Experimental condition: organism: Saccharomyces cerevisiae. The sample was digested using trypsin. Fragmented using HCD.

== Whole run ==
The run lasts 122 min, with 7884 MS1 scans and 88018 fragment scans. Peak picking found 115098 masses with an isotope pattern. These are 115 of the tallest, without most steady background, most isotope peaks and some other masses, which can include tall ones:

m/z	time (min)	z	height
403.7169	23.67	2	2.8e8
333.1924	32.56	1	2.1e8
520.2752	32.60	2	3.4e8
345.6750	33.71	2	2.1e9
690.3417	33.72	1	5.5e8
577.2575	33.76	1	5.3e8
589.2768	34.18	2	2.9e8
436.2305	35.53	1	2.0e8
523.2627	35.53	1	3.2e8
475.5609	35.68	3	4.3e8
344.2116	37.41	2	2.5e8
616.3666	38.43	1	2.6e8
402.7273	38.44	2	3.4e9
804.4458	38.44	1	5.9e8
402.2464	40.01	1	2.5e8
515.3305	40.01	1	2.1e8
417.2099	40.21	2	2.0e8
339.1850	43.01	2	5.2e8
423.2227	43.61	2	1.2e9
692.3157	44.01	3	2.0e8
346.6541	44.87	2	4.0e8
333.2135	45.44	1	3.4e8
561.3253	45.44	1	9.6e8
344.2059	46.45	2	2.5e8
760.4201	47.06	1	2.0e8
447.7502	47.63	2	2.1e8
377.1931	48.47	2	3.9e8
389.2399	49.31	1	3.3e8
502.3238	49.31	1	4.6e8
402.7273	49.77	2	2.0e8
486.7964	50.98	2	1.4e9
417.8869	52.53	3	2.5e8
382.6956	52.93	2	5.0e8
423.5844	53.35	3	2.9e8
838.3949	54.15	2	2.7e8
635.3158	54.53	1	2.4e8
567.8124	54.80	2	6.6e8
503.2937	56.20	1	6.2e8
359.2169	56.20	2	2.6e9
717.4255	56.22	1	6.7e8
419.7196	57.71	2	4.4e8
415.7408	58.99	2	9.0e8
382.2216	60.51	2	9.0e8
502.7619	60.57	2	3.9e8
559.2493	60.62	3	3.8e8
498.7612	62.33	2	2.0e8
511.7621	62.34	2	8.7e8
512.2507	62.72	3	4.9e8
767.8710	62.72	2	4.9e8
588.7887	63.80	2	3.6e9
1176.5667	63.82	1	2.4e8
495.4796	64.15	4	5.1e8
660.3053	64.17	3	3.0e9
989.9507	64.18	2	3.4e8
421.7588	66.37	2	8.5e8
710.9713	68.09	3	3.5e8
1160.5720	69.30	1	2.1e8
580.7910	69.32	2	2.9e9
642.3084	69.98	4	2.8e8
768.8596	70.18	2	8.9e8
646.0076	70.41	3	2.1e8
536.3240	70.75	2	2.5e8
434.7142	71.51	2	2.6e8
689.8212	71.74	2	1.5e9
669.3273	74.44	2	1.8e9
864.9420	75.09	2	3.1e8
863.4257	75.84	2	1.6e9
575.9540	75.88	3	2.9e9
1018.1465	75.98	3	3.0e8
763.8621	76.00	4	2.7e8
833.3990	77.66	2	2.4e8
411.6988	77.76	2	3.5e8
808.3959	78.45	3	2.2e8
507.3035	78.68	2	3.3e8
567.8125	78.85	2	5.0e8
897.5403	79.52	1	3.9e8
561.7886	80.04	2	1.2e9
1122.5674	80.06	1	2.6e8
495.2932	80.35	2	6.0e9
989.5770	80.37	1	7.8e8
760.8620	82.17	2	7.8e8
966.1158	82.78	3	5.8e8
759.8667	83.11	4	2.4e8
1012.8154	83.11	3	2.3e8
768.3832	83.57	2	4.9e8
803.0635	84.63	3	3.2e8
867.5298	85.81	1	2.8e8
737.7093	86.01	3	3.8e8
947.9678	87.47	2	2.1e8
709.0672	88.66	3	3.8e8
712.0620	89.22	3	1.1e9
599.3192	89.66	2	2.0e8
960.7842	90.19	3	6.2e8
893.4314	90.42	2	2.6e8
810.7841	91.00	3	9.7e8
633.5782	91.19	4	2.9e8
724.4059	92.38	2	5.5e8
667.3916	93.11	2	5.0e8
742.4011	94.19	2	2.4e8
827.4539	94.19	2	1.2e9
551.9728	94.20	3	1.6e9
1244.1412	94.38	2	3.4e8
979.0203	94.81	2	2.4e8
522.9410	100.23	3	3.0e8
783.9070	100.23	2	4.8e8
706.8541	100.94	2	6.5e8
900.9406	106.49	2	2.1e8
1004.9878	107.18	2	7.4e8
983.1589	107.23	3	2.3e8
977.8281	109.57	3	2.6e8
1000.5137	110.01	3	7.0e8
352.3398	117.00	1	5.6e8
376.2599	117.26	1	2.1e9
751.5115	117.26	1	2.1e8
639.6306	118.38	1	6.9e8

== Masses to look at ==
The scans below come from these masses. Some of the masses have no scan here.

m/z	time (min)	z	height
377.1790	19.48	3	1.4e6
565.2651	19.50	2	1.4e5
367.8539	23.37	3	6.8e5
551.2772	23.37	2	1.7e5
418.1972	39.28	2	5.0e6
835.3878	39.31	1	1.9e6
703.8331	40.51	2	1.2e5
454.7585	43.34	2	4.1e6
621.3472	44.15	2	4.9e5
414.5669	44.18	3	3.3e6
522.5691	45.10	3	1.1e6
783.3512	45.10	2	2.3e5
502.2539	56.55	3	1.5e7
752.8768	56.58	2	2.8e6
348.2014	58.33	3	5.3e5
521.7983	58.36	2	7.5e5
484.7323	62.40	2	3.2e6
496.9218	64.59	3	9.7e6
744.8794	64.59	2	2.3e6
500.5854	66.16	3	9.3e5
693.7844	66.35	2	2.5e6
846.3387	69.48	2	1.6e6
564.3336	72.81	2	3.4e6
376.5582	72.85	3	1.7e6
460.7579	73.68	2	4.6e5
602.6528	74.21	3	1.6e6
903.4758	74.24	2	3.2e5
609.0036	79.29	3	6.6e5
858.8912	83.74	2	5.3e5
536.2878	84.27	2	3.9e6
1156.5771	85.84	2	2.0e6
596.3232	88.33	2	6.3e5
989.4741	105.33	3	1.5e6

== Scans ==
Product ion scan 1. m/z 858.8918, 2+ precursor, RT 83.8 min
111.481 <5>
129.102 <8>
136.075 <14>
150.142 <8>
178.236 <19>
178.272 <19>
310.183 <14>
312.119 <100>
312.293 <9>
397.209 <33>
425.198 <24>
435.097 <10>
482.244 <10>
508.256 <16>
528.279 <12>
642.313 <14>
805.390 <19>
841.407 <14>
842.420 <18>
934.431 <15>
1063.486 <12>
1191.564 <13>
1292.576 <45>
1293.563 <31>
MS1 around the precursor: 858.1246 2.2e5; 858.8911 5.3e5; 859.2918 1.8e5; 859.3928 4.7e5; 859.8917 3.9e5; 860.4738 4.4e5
Potential peptides: unidentified

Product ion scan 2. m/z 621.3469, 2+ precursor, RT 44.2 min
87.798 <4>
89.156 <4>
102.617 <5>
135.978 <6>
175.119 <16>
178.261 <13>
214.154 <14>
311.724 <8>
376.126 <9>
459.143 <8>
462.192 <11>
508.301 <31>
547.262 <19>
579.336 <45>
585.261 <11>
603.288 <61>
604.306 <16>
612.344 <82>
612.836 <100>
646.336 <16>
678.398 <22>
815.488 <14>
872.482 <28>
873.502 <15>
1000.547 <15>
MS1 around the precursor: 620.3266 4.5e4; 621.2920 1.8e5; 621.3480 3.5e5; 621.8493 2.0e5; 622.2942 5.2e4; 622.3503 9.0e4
Potential peptides:
1) QLQGHVAPHVR [0.99]
Fragment assignments: y1+ (175.119) | y4+ (508.301) | y5+ (579.336) | y6+ (678.398) | y8+ (872.482) | y9+ (1000.547) | b5-NH3+ (547.262) | b6-NH3+ (646.336) | a2+ (214.154) | p-H2O++ (612.344) | p-NH3++ (612.836)

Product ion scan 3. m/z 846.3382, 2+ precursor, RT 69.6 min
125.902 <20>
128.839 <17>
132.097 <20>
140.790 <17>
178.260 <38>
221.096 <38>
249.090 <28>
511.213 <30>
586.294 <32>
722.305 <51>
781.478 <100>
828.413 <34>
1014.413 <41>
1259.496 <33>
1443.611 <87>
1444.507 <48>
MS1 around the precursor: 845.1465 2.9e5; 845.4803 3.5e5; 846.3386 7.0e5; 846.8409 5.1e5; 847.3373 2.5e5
Potential peptides:
1) M[Oxidation]TPSNMDDNTSGFMK [0.60]
Fragment assignments: y9+ (1014.413) | y11+ (1259.496) | y13+ (1443.611) | y13++ (722.305) | b2+ (249.090) | a2+ (221.096)

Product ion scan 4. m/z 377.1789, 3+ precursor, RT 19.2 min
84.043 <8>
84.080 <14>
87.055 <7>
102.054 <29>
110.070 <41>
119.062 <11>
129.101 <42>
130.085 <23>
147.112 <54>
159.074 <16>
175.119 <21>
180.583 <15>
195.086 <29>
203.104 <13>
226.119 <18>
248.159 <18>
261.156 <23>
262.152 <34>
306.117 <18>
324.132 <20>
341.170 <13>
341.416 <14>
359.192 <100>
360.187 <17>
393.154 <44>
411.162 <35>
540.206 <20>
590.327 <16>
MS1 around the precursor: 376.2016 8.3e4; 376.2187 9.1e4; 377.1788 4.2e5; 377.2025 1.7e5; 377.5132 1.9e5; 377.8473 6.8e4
Potential peptides:
1) HGESESNKNK [0.99]
Fragment assignments: y1+ (147.112) | y2+ (261.156) | y5+ (590.327) | y6++ (360.187) | b2+ (195.086) | b3+ (324.132) | b4+ (411.162) | b5+ (540.206) | y1-H2O+ (129.101) | y1-NH3+ (130.085) | b3-H2O+ (306.117) | b4-H2O+ (393.154) | immonium E-H2O (84.043) | immonium K-NH3 (84.080) | immonium N (87.055) | immonium E (102.054) | immonium H (110.070)

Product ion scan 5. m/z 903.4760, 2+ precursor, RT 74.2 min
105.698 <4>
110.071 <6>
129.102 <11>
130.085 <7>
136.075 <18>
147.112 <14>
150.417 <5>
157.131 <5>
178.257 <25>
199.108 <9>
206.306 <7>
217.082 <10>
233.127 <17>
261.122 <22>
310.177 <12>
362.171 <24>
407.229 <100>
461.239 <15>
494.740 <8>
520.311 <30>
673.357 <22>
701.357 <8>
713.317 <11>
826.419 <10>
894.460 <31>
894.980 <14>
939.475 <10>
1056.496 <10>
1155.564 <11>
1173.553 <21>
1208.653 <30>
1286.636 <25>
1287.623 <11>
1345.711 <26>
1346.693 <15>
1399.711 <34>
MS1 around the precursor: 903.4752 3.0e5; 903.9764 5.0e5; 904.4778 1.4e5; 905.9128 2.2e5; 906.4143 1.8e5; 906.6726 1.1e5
Potential peptides:
1) TPYVHSNSTSVILPYK [0.99]
Fragment assignments: y1+ (147.112) | y2+ (310.177) | y3+ (407.229) | y4+ (520.311) | y11+ (1208.653) | y12+ (1345.711) | y12++ (673.357) | b2+ (199.108) | b3+ (362.171) | b4+ (461.239) | b11+ (1173.553) | b12+ (1286.636) | b13+ (1399.711) | y1-H2O+ (129.102) | y1-NH3+ (130.085) | int(PY-CO) (233.127) | int(PY) (261.122) | immonium H (110.071) | immonium Y (136.075)

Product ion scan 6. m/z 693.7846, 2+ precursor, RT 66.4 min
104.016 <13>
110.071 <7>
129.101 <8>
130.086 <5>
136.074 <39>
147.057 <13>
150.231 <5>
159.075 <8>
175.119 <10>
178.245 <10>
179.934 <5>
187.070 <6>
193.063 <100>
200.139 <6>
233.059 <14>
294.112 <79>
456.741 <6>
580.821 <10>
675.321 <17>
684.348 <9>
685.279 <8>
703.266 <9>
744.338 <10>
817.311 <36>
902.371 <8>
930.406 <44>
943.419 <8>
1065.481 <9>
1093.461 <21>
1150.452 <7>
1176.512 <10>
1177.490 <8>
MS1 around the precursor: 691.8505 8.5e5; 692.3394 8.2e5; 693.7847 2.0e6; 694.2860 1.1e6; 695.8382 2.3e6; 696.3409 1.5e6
Potential peptides:
1) ADYESHNLYTC[+71.0371] [0.85]
Fragment assignments: y1+ (193.063) | y2+ (294.112) | b2+ (187.070) | b6+ (703.266) | b7+ (817.311) | b8+ (930.406) | b9+ (1093.461) | b10-H2O+ (1176.512) | b10-NH3+ (1177.490) | a2+ (159.075) | p-NH3++ (685.279) | immonium H (110.071) | immonium Y (136.074)

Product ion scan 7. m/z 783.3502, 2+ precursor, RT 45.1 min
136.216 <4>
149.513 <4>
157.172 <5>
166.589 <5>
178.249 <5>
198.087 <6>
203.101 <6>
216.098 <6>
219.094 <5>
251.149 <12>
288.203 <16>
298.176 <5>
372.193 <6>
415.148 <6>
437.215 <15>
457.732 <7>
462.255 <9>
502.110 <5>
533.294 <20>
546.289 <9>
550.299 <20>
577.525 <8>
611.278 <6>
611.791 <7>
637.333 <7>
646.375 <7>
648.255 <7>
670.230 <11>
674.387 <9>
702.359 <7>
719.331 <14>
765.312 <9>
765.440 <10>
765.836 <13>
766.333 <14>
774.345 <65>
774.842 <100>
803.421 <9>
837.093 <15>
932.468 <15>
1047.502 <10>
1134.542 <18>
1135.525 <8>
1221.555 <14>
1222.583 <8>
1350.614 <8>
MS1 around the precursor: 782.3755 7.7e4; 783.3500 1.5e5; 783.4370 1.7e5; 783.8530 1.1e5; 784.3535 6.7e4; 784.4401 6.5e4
Potential peptides:
1) QSESSDEEKEELR [0.99]
Fragment assignments: y2+ (288.203) | y4+ (546.289) | y5+ (674.387) | y6+ (803.421) | y7+ (932.468) | y8+ (1047.502) | y9+ (1134.542) | y10+ (1221.555) | y10++ (611.278) | y11+ (1350.614) | y12++ (719.331) | b2+ (216.098) | y7-H2O++ (457.732) | b2-H2O+ (198.087) | b4-NH3+ (415.148) | p-H2O++ (774.345) | p-NH3++ (774.842)

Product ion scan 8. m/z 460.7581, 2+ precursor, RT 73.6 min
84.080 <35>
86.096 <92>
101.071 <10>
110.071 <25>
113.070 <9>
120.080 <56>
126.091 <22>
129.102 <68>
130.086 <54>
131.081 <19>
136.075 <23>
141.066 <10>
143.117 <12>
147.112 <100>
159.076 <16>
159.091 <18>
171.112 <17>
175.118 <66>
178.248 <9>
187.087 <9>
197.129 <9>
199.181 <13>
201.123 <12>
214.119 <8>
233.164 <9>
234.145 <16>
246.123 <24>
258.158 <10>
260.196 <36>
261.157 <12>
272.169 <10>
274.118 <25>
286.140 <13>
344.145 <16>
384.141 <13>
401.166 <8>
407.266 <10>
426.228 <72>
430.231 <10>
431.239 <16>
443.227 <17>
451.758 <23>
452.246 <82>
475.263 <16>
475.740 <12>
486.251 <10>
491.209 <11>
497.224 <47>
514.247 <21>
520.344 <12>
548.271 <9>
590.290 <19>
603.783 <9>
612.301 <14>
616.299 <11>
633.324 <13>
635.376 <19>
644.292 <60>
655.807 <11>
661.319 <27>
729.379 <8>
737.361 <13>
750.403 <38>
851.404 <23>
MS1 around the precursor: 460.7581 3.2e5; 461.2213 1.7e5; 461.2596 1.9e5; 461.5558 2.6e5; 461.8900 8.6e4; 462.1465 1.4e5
Potential peptides:
1) [Acetyl]-KDDLFIK [0.90]
Fragment assignments: y1+ (147.112) | y2+ (260.196) | y3+ (407.266) | y4+ (520.344) | y5+ (635.376) | y6+ (750.403) | b1+ (171.112) | b2+ (286.140) | b3+ (401.166) | b4+ (514.247) | b5+ (661.319) | y1-H2O+ (129.102) | y1-NH3+ (130.086) | b3-NH3+ (384.141) | b4-NH3+ (497.224) | b5-NH3+ (644.292) | a1+ (143.117) | a5+ (633.324) | p-H2O++ (451.758) | p-NH3++ (452.246) | int(LF-CO) (233.164) | int(LF) (261.157) | int(DDL) (344.145) | int(DDLF) (491.209) | immonium K-NH3 (84.080) | immonium L/I (86.096) | immonium F (120.080)

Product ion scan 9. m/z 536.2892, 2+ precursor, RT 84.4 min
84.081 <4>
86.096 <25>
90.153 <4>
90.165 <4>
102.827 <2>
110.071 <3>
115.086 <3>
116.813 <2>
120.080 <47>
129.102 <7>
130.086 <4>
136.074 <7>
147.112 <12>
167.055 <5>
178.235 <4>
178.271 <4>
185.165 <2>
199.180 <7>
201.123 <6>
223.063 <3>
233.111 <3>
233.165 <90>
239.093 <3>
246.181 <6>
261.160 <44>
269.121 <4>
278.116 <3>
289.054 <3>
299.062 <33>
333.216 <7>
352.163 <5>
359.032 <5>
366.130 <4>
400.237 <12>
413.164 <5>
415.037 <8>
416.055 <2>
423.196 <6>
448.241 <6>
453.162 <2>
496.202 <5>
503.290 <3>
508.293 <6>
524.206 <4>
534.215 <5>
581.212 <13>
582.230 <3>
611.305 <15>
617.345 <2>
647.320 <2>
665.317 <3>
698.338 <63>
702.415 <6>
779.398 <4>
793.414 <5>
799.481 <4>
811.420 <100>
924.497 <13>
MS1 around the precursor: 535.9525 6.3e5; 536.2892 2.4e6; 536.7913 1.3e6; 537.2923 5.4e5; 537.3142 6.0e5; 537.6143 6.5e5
Potential peptides:
1) FLISYDSVK [0.99]
Fragment assignments: y1+ (147.112) | y2+ (246.181) | y3+ (333.216) | y4+ (448.241) | y5+ (611.305) | y6+ (698.338) | y7+ (811.420) | y8+ (924.497) | b2+ (261.160) | y1-H2O+ (129.102) | y1-NH3+ (130.086) | y7-H2O+ (793.414) | a2+ (233.165) | int(IS) (201.123) | int(SYD) (366.130) | int(SYDS) (453.162) | immonium K-NH3 (84.081) | immonium L/I (86.096) | immonium F (120.080) | immonium Y (136.074)

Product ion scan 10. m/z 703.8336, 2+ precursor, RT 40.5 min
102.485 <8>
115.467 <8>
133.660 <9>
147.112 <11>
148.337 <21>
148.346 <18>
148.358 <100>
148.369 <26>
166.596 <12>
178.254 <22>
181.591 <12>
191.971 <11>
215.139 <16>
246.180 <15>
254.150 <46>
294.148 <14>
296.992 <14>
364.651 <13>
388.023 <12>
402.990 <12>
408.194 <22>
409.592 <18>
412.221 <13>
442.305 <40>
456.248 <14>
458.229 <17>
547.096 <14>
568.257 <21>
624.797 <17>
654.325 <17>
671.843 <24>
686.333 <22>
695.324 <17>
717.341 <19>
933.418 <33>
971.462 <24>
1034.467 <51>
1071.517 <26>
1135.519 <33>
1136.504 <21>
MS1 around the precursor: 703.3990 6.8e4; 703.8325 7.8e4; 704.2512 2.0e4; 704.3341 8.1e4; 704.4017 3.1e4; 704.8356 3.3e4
Potential peptides:
1) GTLTTSETAHNM[Oxidation]K [0.99]
Fragment assignments: y1+ (147.112) | y2+ (294.148) | y3+ (408.194) | y6+ (717.341) | y8+ (933.418) | y9+ (1034.467) | y10+ (1135.519) | y10++ (568.257) | y11++ (624.797) | y10-CH4SO+ (1071.517) | b3-H2O+ (254.150) | b5-H2O+ (456.248) | p-NH3++ (695.324)

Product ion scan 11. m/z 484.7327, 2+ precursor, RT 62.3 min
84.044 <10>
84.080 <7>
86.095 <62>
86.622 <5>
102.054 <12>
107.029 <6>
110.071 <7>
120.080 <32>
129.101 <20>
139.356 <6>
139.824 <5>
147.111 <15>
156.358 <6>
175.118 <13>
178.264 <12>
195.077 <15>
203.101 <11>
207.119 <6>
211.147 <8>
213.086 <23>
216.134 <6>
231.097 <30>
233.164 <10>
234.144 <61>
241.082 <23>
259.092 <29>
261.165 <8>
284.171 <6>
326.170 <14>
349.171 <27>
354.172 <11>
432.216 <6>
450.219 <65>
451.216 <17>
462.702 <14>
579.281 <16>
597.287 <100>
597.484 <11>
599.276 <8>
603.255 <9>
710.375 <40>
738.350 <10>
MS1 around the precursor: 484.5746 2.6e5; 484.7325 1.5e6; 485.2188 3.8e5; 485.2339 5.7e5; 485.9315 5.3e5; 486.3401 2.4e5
Potential peptides:
1) EEIFTDSK [0.99]
Fragment assignments: y1+ (147.111) | y2+ (234.144) | y3+ (349.171) | y4+ (450.219) | y5+ (597.287) | y6+ (710.375) | b2+ (259.092) | y1-H2O+ (129.101) | y2-H2O+ (216.134) | y5-H2O+ (579.281) | b2-H2O+ (241.082) | a1+ (102.054) | a2+ (231.097) | immonium E-H2O (84.044) | immonium K-NH3 (84.080) | immonium L/I (86.095) | immonium F (120.080)

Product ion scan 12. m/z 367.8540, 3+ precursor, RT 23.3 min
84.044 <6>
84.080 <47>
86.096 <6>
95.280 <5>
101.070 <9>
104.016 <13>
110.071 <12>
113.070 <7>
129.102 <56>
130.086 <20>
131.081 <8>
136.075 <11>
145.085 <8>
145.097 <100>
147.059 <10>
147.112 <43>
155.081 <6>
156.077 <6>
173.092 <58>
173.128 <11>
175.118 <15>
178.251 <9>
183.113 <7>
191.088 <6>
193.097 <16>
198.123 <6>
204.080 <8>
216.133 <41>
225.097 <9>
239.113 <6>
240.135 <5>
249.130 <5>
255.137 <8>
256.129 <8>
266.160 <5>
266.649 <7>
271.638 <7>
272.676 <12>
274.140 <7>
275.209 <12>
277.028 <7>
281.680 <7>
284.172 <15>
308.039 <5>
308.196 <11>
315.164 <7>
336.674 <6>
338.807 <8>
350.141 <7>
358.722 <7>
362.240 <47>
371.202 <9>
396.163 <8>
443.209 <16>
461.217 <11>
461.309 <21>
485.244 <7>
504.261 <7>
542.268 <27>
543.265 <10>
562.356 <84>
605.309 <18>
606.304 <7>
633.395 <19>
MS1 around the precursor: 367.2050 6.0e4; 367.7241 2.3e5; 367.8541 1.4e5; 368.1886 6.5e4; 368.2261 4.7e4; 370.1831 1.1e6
Potential peptides:
1) C[+71.0371]KGTVGNSHK [0.90]
Fragment assignments: y1+ (147.112) | y2+ (284.172) | y3+ (371.202) | y4+ (485.244) | y5+ (542.268) | y5++ (271.638) | b4+ (461.217) | y1-H2O+ (129.102) | y1-NH3+ (130.086) | y2-H2O+ (266.160) | b4-H2O+ (443.209) | b5-NH3+ (543.265) | a1+ (147.059) | immonium K-NH3 (84.080) | immonium H (110.071)

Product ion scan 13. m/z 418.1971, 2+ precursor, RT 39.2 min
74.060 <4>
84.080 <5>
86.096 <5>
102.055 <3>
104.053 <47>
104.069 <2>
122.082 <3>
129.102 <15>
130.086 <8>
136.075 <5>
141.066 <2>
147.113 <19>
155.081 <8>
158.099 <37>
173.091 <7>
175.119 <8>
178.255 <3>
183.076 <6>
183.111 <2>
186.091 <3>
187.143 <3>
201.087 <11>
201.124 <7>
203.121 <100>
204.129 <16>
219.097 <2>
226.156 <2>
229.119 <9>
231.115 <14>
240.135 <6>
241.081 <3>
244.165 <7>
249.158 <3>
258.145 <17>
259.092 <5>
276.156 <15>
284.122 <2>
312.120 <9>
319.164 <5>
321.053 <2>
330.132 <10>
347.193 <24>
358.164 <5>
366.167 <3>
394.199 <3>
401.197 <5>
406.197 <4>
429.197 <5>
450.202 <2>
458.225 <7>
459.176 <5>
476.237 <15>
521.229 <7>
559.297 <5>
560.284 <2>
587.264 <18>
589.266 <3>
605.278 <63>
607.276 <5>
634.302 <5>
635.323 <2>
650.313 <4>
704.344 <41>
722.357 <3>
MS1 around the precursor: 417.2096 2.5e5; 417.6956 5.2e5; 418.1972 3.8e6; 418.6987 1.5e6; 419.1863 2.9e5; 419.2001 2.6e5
Potential peptides:
1) MVEEAEK [0.99]
Fragment assignments: y1+ (147.113) | y2+ (276.156) | y3+ (347.193) | y4+ (476.237) | y5+ (605.278) | y6+ (704.344) | b2+ (231.115) | y1-H2O+ (129.102) | y1-NH3+ (130.086) | y2-H2O+ (258.145) | y4-H2O+ (458.225) | y5-H2O+ (587.264) | a2+ (203.121) | int(EA-CO) (173.091) | int(EA-H2O) (183.076) | int(EA) (201.087) | int(VE-CO) (201.124) | int(VE) (229.119) | int(EE-H2O) (241.081) | int(EE) (259.092) | int(EEA-H2O) (312.120) | int(EEA) (330.132) | int(VEE) (358.164) | int(VEEA) (429.197) | int(EEAE) (459.176) | immonium K-NH3 (84.080) | immonium E (102.055) | immonium M (104.053)

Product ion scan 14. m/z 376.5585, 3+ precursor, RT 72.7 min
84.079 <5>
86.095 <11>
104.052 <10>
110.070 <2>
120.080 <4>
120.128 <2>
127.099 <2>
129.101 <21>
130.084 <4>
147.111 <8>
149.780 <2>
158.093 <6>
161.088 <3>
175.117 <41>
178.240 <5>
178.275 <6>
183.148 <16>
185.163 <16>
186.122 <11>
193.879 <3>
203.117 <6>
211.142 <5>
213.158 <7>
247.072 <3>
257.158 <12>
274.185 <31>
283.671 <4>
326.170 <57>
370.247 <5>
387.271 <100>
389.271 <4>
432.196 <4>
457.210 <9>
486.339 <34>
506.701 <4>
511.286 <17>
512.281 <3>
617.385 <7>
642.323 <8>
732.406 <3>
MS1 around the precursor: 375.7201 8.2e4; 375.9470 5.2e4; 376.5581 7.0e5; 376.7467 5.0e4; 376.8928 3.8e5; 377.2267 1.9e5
Potential peptides:
1) GKPIDMVIVR [0.99]
Fragment assignments: y1+ (175.117) | y2+ (274.185) | y3+ (387.271) | y4+ (486.339) | y5+ (617.385) | y6+ (732.406) | b2+ (186.122) | b5+ (511.286) | b6+ (642.323) | y1-NH3+ (158.093) | y2-NH3+ (257.158) | y3-NH3+ (370.247) | int(PI-CO) (183.148) | int(VI-CO) (185.163) | int(PI) (211.142) | int(VI) (213.158) | int(DM) (247.072) | int(PID) (326.170) | int(PIDM) (457.210) | immonium K-NH3 (84.079) | immonium L/I (86.095) | immonium M (104.052)

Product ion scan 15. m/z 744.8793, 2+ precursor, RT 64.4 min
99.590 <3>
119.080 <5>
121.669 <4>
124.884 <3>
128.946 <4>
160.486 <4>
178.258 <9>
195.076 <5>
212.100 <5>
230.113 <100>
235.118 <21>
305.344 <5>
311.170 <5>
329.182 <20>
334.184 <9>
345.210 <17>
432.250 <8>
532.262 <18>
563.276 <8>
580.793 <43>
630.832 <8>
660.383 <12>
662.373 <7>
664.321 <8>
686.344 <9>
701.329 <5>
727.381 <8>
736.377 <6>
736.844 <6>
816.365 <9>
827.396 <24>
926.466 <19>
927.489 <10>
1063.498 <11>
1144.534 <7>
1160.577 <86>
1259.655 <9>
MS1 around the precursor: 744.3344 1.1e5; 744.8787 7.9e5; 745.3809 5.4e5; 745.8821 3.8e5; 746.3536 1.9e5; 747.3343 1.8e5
Potential peptides:
1) TQVPHVYTMSPTK [0.99]
Fragment assignments: y3+ (345.210) | y4+ (432.250) | y5+ (563.276) | y6+ (664.321) | y7+ (827.396) | y9++ (532.262) | y10+ (1160.577) | y10++ (580.793) | y11+ (1259.655) | b2+ (230.113) | b3+ (329.182) | b6+ (662.373) | b8+ (926.466) | b10+ (1144.534) | b2-H2O+ (212.100) | b3-H2O+ (311.170) | p-NH3++ (736.377) | int(PH) (235.118) | int(VPH) (334.184)

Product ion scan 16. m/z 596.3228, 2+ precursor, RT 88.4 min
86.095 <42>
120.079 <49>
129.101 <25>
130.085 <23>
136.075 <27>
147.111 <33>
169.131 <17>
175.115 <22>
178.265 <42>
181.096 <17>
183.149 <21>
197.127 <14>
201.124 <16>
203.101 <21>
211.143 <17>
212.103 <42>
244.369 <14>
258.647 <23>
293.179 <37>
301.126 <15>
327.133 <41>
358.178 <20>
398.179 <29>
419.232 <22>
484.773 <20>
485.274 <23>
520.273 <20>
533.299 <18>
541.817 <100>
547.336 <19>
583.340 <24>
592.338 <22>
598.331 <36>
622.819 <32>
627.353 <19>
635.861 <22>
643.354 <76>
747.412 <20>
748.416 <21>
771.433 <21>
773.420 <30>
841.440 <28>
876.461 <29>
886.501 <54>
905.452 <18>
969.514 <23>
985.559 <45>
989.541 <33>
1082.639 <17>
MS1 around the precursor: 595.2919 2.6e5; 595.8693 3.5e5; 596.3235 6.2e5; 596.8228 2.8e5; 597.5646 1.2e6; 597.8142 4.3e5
Potential peptides: no peptide assigned

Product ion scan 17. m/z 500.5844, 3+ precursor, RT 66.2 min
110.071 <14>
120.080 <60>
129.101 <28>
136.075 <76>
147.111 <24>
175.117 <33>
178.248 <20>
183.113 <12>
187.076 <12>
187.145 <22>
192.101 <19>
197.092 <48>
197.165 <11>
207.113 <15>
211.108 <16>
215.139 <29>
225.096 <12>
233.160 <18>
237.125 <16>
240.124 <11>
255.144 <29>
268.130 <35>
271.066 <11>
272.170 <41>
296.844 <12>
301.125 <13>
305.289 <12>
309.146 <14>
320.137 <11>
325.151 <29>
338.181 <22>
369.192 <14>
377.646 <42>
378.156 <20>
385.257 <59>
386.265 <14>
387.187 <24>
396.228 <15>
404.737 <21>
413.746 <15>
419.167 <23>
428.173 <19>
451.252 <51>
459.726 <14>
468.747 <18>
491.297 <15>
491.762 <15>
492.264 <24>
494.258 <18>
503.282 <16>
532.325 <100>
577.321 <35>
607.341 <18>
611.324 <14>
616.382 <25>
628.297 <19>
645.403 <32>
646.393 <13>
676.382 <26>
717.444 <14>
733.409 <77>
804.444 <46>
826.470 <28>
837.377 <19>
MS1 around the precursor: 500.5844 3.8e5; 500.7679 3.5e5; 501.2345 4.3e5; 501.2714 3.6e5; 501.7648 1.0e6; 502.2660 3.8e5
Potential peptides:
1) YHSHNDTIFIPR [0.99]
Fragment assignments: y1+ (175.117) | y2+ (272.170) | y3+ (385.257) | y4+ (532.325) | y5+ (645.403) | b2+ (301.125) | b5++ (320.137) | b6++ (377.646) | b7++ (428.173) | y2-NH3+ (255.144) | b7-H2O++ (419.167) | immonium H (110.071) | immonium F (120.080) | immonium Y (136.075)

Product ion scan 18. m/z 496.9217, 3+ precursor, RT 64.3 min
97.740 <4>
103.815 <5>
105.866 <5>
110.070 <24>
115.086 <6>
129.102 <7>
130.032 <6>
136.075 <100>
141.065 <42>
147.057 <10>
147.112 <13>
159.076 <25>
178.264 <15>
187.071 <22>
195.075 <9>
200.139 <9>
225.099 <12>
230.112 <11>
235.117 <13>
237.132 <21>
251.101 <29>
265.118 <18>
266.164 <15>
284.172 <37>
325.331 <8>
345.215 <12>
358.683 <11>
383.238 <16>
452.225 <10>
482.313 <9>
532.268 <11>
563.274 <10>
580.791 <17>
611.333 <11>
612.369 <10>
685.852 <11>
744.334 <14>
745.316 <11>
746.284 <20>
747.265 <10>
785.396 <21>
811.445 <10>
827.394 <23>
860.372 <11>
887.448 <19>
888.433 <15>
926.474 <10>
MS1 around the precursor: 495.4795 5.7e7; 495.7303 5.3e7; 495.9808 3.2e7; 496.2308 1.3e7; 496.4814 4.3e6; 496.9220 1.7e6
The same neutral mass as scan 15, at another charge and at about the same time. The peaks in common include that scan's b2+, b8+, y3+, y7+, y9++ and y10++.
Potential peptides:
1) TQVPHVYTMSPTK [0.99]
Fragment assignments: y1+ (147.112) | y3+ (345.215) | y7+ (827.394) | y9++ (532.268) | y10++ (580.791) | b2+ (230.112) | b8+ (926.474) | y1-H2O+ (129.102) | y12-NH3++ (685.852) | immonium H (110.070) | immonium Y (136.075)

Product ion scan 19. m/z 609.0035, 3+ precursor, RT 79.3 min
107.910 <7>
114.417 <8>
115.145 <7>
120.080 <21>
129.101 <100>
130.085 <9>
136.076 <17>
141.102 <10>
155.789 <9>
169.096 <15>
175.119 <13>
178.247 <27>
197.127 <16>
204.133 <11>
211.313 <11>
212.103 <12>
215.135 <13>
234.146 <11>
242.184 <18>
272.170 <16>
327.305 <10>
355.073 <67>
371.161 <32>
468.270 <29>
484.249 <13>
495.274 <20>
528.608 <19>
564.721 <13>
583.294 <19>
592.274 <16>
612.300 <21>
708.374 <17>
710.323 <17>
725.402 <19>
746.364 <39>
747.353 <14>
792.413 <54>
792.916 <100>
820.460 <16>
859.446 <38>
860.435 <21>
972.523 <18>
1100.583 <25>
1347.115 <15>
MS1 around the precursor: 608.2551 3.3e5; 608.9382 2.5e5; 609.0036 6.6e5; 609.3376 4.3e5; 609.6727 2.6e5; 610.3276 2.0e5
Potential peptides:
1) LKPASDIQILYDHGVR [0.99]
Fragment assignments: y1+ (175.119) | y4+ (468.270) | y5+ (583.294) | y6+ (746.364) | y7+ (859.446) | y8+ (972.523) | y9+ (1100.583) | y12++ (708.374) | y14++ (792.413) | y14+++ (528.608) | b2+ (242.184) | b4-NH3++ (197.127) | int(PASDIQ) (612.300) | immonium Y (136.076) | y14++ 13C (792.916)

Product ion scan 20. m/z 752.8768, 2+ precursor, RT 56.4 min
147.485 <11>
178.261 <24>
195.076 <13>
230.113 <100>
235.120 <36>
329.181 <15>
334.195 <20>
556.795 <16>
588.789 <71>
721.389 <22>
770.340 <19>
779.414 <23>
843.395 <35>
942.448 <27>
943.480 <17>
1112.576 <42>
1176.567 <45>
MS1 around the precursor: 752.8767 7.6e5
Compared with scan 15, the neutral mass is about 16.00 Da heavier. Shared peaks include that scan's b2+ and b3+. Moved by the same mass, divided by the ion's charge: that scan's y7+ to 843.395, y10+ to 1176.567, y10++ to 588.789.
Potential peptides:
1) TQVPHVYTM[Oxidation]SPTK [0.90]
Fragment assignments: y7+ (843.395) | y8+ (942.448) | y10+ (1176.567) | y10++ (588.789) | b2+ (230.113) | b3+ (329.181) | y10-CH4SO+ (1112.576) | int(PH) (235.120)

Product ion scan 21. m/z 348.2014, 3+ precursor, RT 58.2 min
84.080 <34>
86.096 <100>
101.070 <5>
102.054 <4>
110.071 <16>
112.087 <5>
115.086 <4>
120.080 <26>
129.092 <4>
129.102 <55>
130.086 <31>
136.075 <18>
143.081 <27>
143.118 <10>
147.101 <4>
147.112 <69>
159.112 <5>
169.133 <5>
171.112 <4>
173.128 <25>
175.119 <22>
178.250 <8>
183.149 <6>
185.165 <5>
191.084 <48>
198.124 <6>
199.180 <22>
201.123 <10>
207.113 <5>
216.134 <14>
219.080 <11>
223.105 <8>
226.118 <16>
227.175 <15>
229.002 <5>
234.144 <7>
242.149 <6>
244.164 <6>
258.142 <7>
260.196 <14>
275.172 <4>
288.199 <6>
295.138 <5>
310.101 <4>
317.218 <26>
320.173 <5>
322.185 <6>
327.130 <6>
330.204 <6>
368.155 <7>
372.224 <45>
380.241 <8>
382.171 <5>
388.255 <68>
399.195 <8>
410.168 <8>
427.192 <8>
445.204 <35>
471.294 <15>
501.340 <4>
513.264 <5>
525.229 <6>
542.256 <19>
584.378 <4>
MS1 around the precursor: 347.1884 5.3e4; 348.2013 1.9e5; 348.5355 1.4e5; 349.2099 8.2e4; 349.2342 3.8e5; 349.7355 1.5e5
Potential peptides:
1) SKNDPIAGLK [0.99]
Fragment assignments: y1+ (147.112) | y2+ (260.196) | y3+ (317.218) | y3++ (159.112) | y4+ (388.255) | y5+ (501.340) | b2+ (216.134) | b4+ (445.204) | b4++ (223.105) | b5+ (542.256) | y1-H2O+ (129.102) | y1-NH3+ (130.086) | b2-H2O+ (198.124) | b4-H2O+ (427.192) | b5-NH3+ (525.229) | int(GL-CO) (143.118) | int(GL) (171.112) | int(IAG) (242.149) | int(NDP) (327.130) | immonium K-NH3 (84.080) | immonium L/I (86.096)

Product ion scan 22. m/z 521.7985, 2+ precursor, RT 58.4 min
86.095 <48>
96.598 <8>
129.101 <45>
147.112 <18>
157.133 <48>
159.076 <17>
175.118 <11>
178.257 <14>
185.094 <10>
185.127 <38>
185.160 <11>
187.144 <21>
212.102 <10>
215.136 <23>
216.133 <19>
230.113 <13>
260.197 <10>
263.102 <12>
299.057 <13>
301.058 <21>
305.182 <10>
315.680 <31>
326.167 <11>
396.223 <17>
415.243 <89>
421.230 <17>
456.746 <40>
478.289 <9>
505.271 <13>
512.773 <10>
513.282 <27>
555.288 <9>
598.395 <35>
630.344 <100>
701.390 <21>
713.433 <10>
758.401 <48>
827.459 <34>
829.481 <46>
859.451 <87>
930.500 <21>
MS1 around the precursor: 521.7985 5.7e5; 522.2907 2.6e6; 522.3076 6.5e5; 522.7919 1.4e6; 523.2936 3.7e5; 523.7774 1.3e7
The same neutral mass as scan 21, in a different charge state and at about the same time. Shared peaks include that scan's b2+, y1+ and y2+.
Potential peptides:
1) SKNDPIAGLK [0.99]
Fragment assignments: y1+ (147.112) | y2+ (260.197) | y6+ (598.395) | y7+ (713.433) | y8+ (827.459) | y9++ (478.289) | b2+ (216.133) | y1-H2O+ (129.101) | p-NH3++ (513.282) | immonium L/I (86.095)

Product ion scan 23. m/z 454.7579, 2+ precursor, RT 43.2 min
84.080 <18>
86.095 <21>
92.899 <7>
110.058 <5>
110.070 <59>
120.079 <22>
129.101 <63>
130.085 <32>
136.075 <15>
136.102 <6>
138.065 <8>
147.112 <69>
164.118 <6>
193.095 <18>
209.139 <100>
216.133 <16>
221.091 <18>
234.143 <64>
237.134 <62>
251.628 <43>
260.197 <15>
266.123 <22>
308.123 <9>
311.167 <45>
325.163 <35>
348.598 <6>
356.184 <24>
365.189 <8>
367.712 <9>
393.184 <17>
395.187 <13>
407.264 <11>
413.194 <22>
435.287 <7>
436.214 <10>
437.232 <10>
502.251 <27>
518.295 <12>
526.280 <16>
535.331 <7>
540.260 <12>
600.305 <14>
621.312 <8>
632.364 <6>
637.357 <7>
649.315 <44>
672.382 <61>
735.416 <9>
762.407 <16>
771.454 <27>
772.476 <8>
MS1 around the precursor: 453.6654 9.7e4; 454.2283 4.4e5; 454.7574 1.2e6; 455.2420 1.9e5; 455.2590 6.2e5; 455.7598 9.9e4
Potential peptides:
1) HVHQFIK [0.99]
Fragment assignments: y1+ (147.112) | y2+ (260.197) | y3+ (407.264) | y4+ (535.331) | y5+ (672.382) | y6+ (771.454) | b2+ (237.134) | b4+ (502.251) | b4++ (251.628) | b5+ (649.315) | b5++ (325.163) | b6+ (762.407) | y1-H2O+ (129.101) | y1-NH3+ (130.085) | y4-NH3+ (518.295) | b3-H2O+ (356.184) | a2+ (209.139) | int(HQ) (266.123) | int(VHQ) (365.189) | int(HQF) (413.194) | int(HQFI) (526.280) | immonium K-NH3 (84.080) | immonium L/I (86.095) | immonium H (110.070) | immonium F (120.079)

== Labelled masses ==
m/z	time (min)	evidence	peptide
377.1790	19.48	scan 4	HGESESNKNK
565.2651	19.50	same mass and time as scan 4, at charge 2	HGESESNKNK
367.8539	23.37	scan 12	C[+71.0371]KGTVGNSHK
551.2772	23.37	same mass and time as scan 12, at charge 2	C[+71.0371]KGTVGNSHK
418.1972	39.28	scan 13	MVEEAEK
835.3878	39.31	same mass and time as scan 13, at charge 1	MVEEAEK
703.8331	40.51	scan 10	GTLTTSETAHNM[Oxidation]K
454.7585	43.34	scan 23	HVHQFIK
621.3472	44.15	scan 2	QLQGHVAPHVR
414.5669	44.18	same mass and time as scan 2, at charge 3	QLQGHVAPHVR
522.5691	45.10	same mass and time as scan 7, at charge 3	QSESSDEEKEELR
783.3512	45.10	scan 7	QSESSDEEKEELR
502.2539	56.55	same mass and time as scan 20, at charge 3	TQVPHVYTM[Oxidation]SPTK
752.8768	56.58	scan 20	TQVPHVYTM[Oxidation]SPTK
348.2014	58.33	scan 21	SKNDPIAGLK
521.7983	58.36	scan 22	SKNDPIAGLK
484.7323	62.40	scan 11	EEIFTDSK
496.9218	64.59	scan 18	TQVPHVYTMSPTK
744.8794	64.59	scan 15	TQVPHVYTMSPTK
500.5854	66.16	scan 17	YHSHNDTIFIPR
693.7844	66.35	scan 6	ADYESHNLYTC[+71.0371]
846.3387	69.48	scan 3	M[Oxidation]TPSNMDDNTSGFMK (uncertain)
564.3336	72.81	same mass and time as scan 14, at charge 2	GKPIDMVIVR
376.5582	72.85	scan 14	GKPIDMVIVR
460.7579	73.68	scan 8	[Acetyl]-KDDLFIK
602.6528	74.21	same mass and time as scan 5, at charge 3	TPYVHSNSTSVILPYK
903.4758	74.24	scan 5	TPYVHSNSTSVILPYK
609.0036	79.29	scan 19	LKPASDIQILYDHGVR
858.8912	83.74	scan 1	no label
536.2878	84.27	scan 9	FLISYDSVK
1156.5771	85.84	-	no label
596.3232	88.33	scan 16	no label
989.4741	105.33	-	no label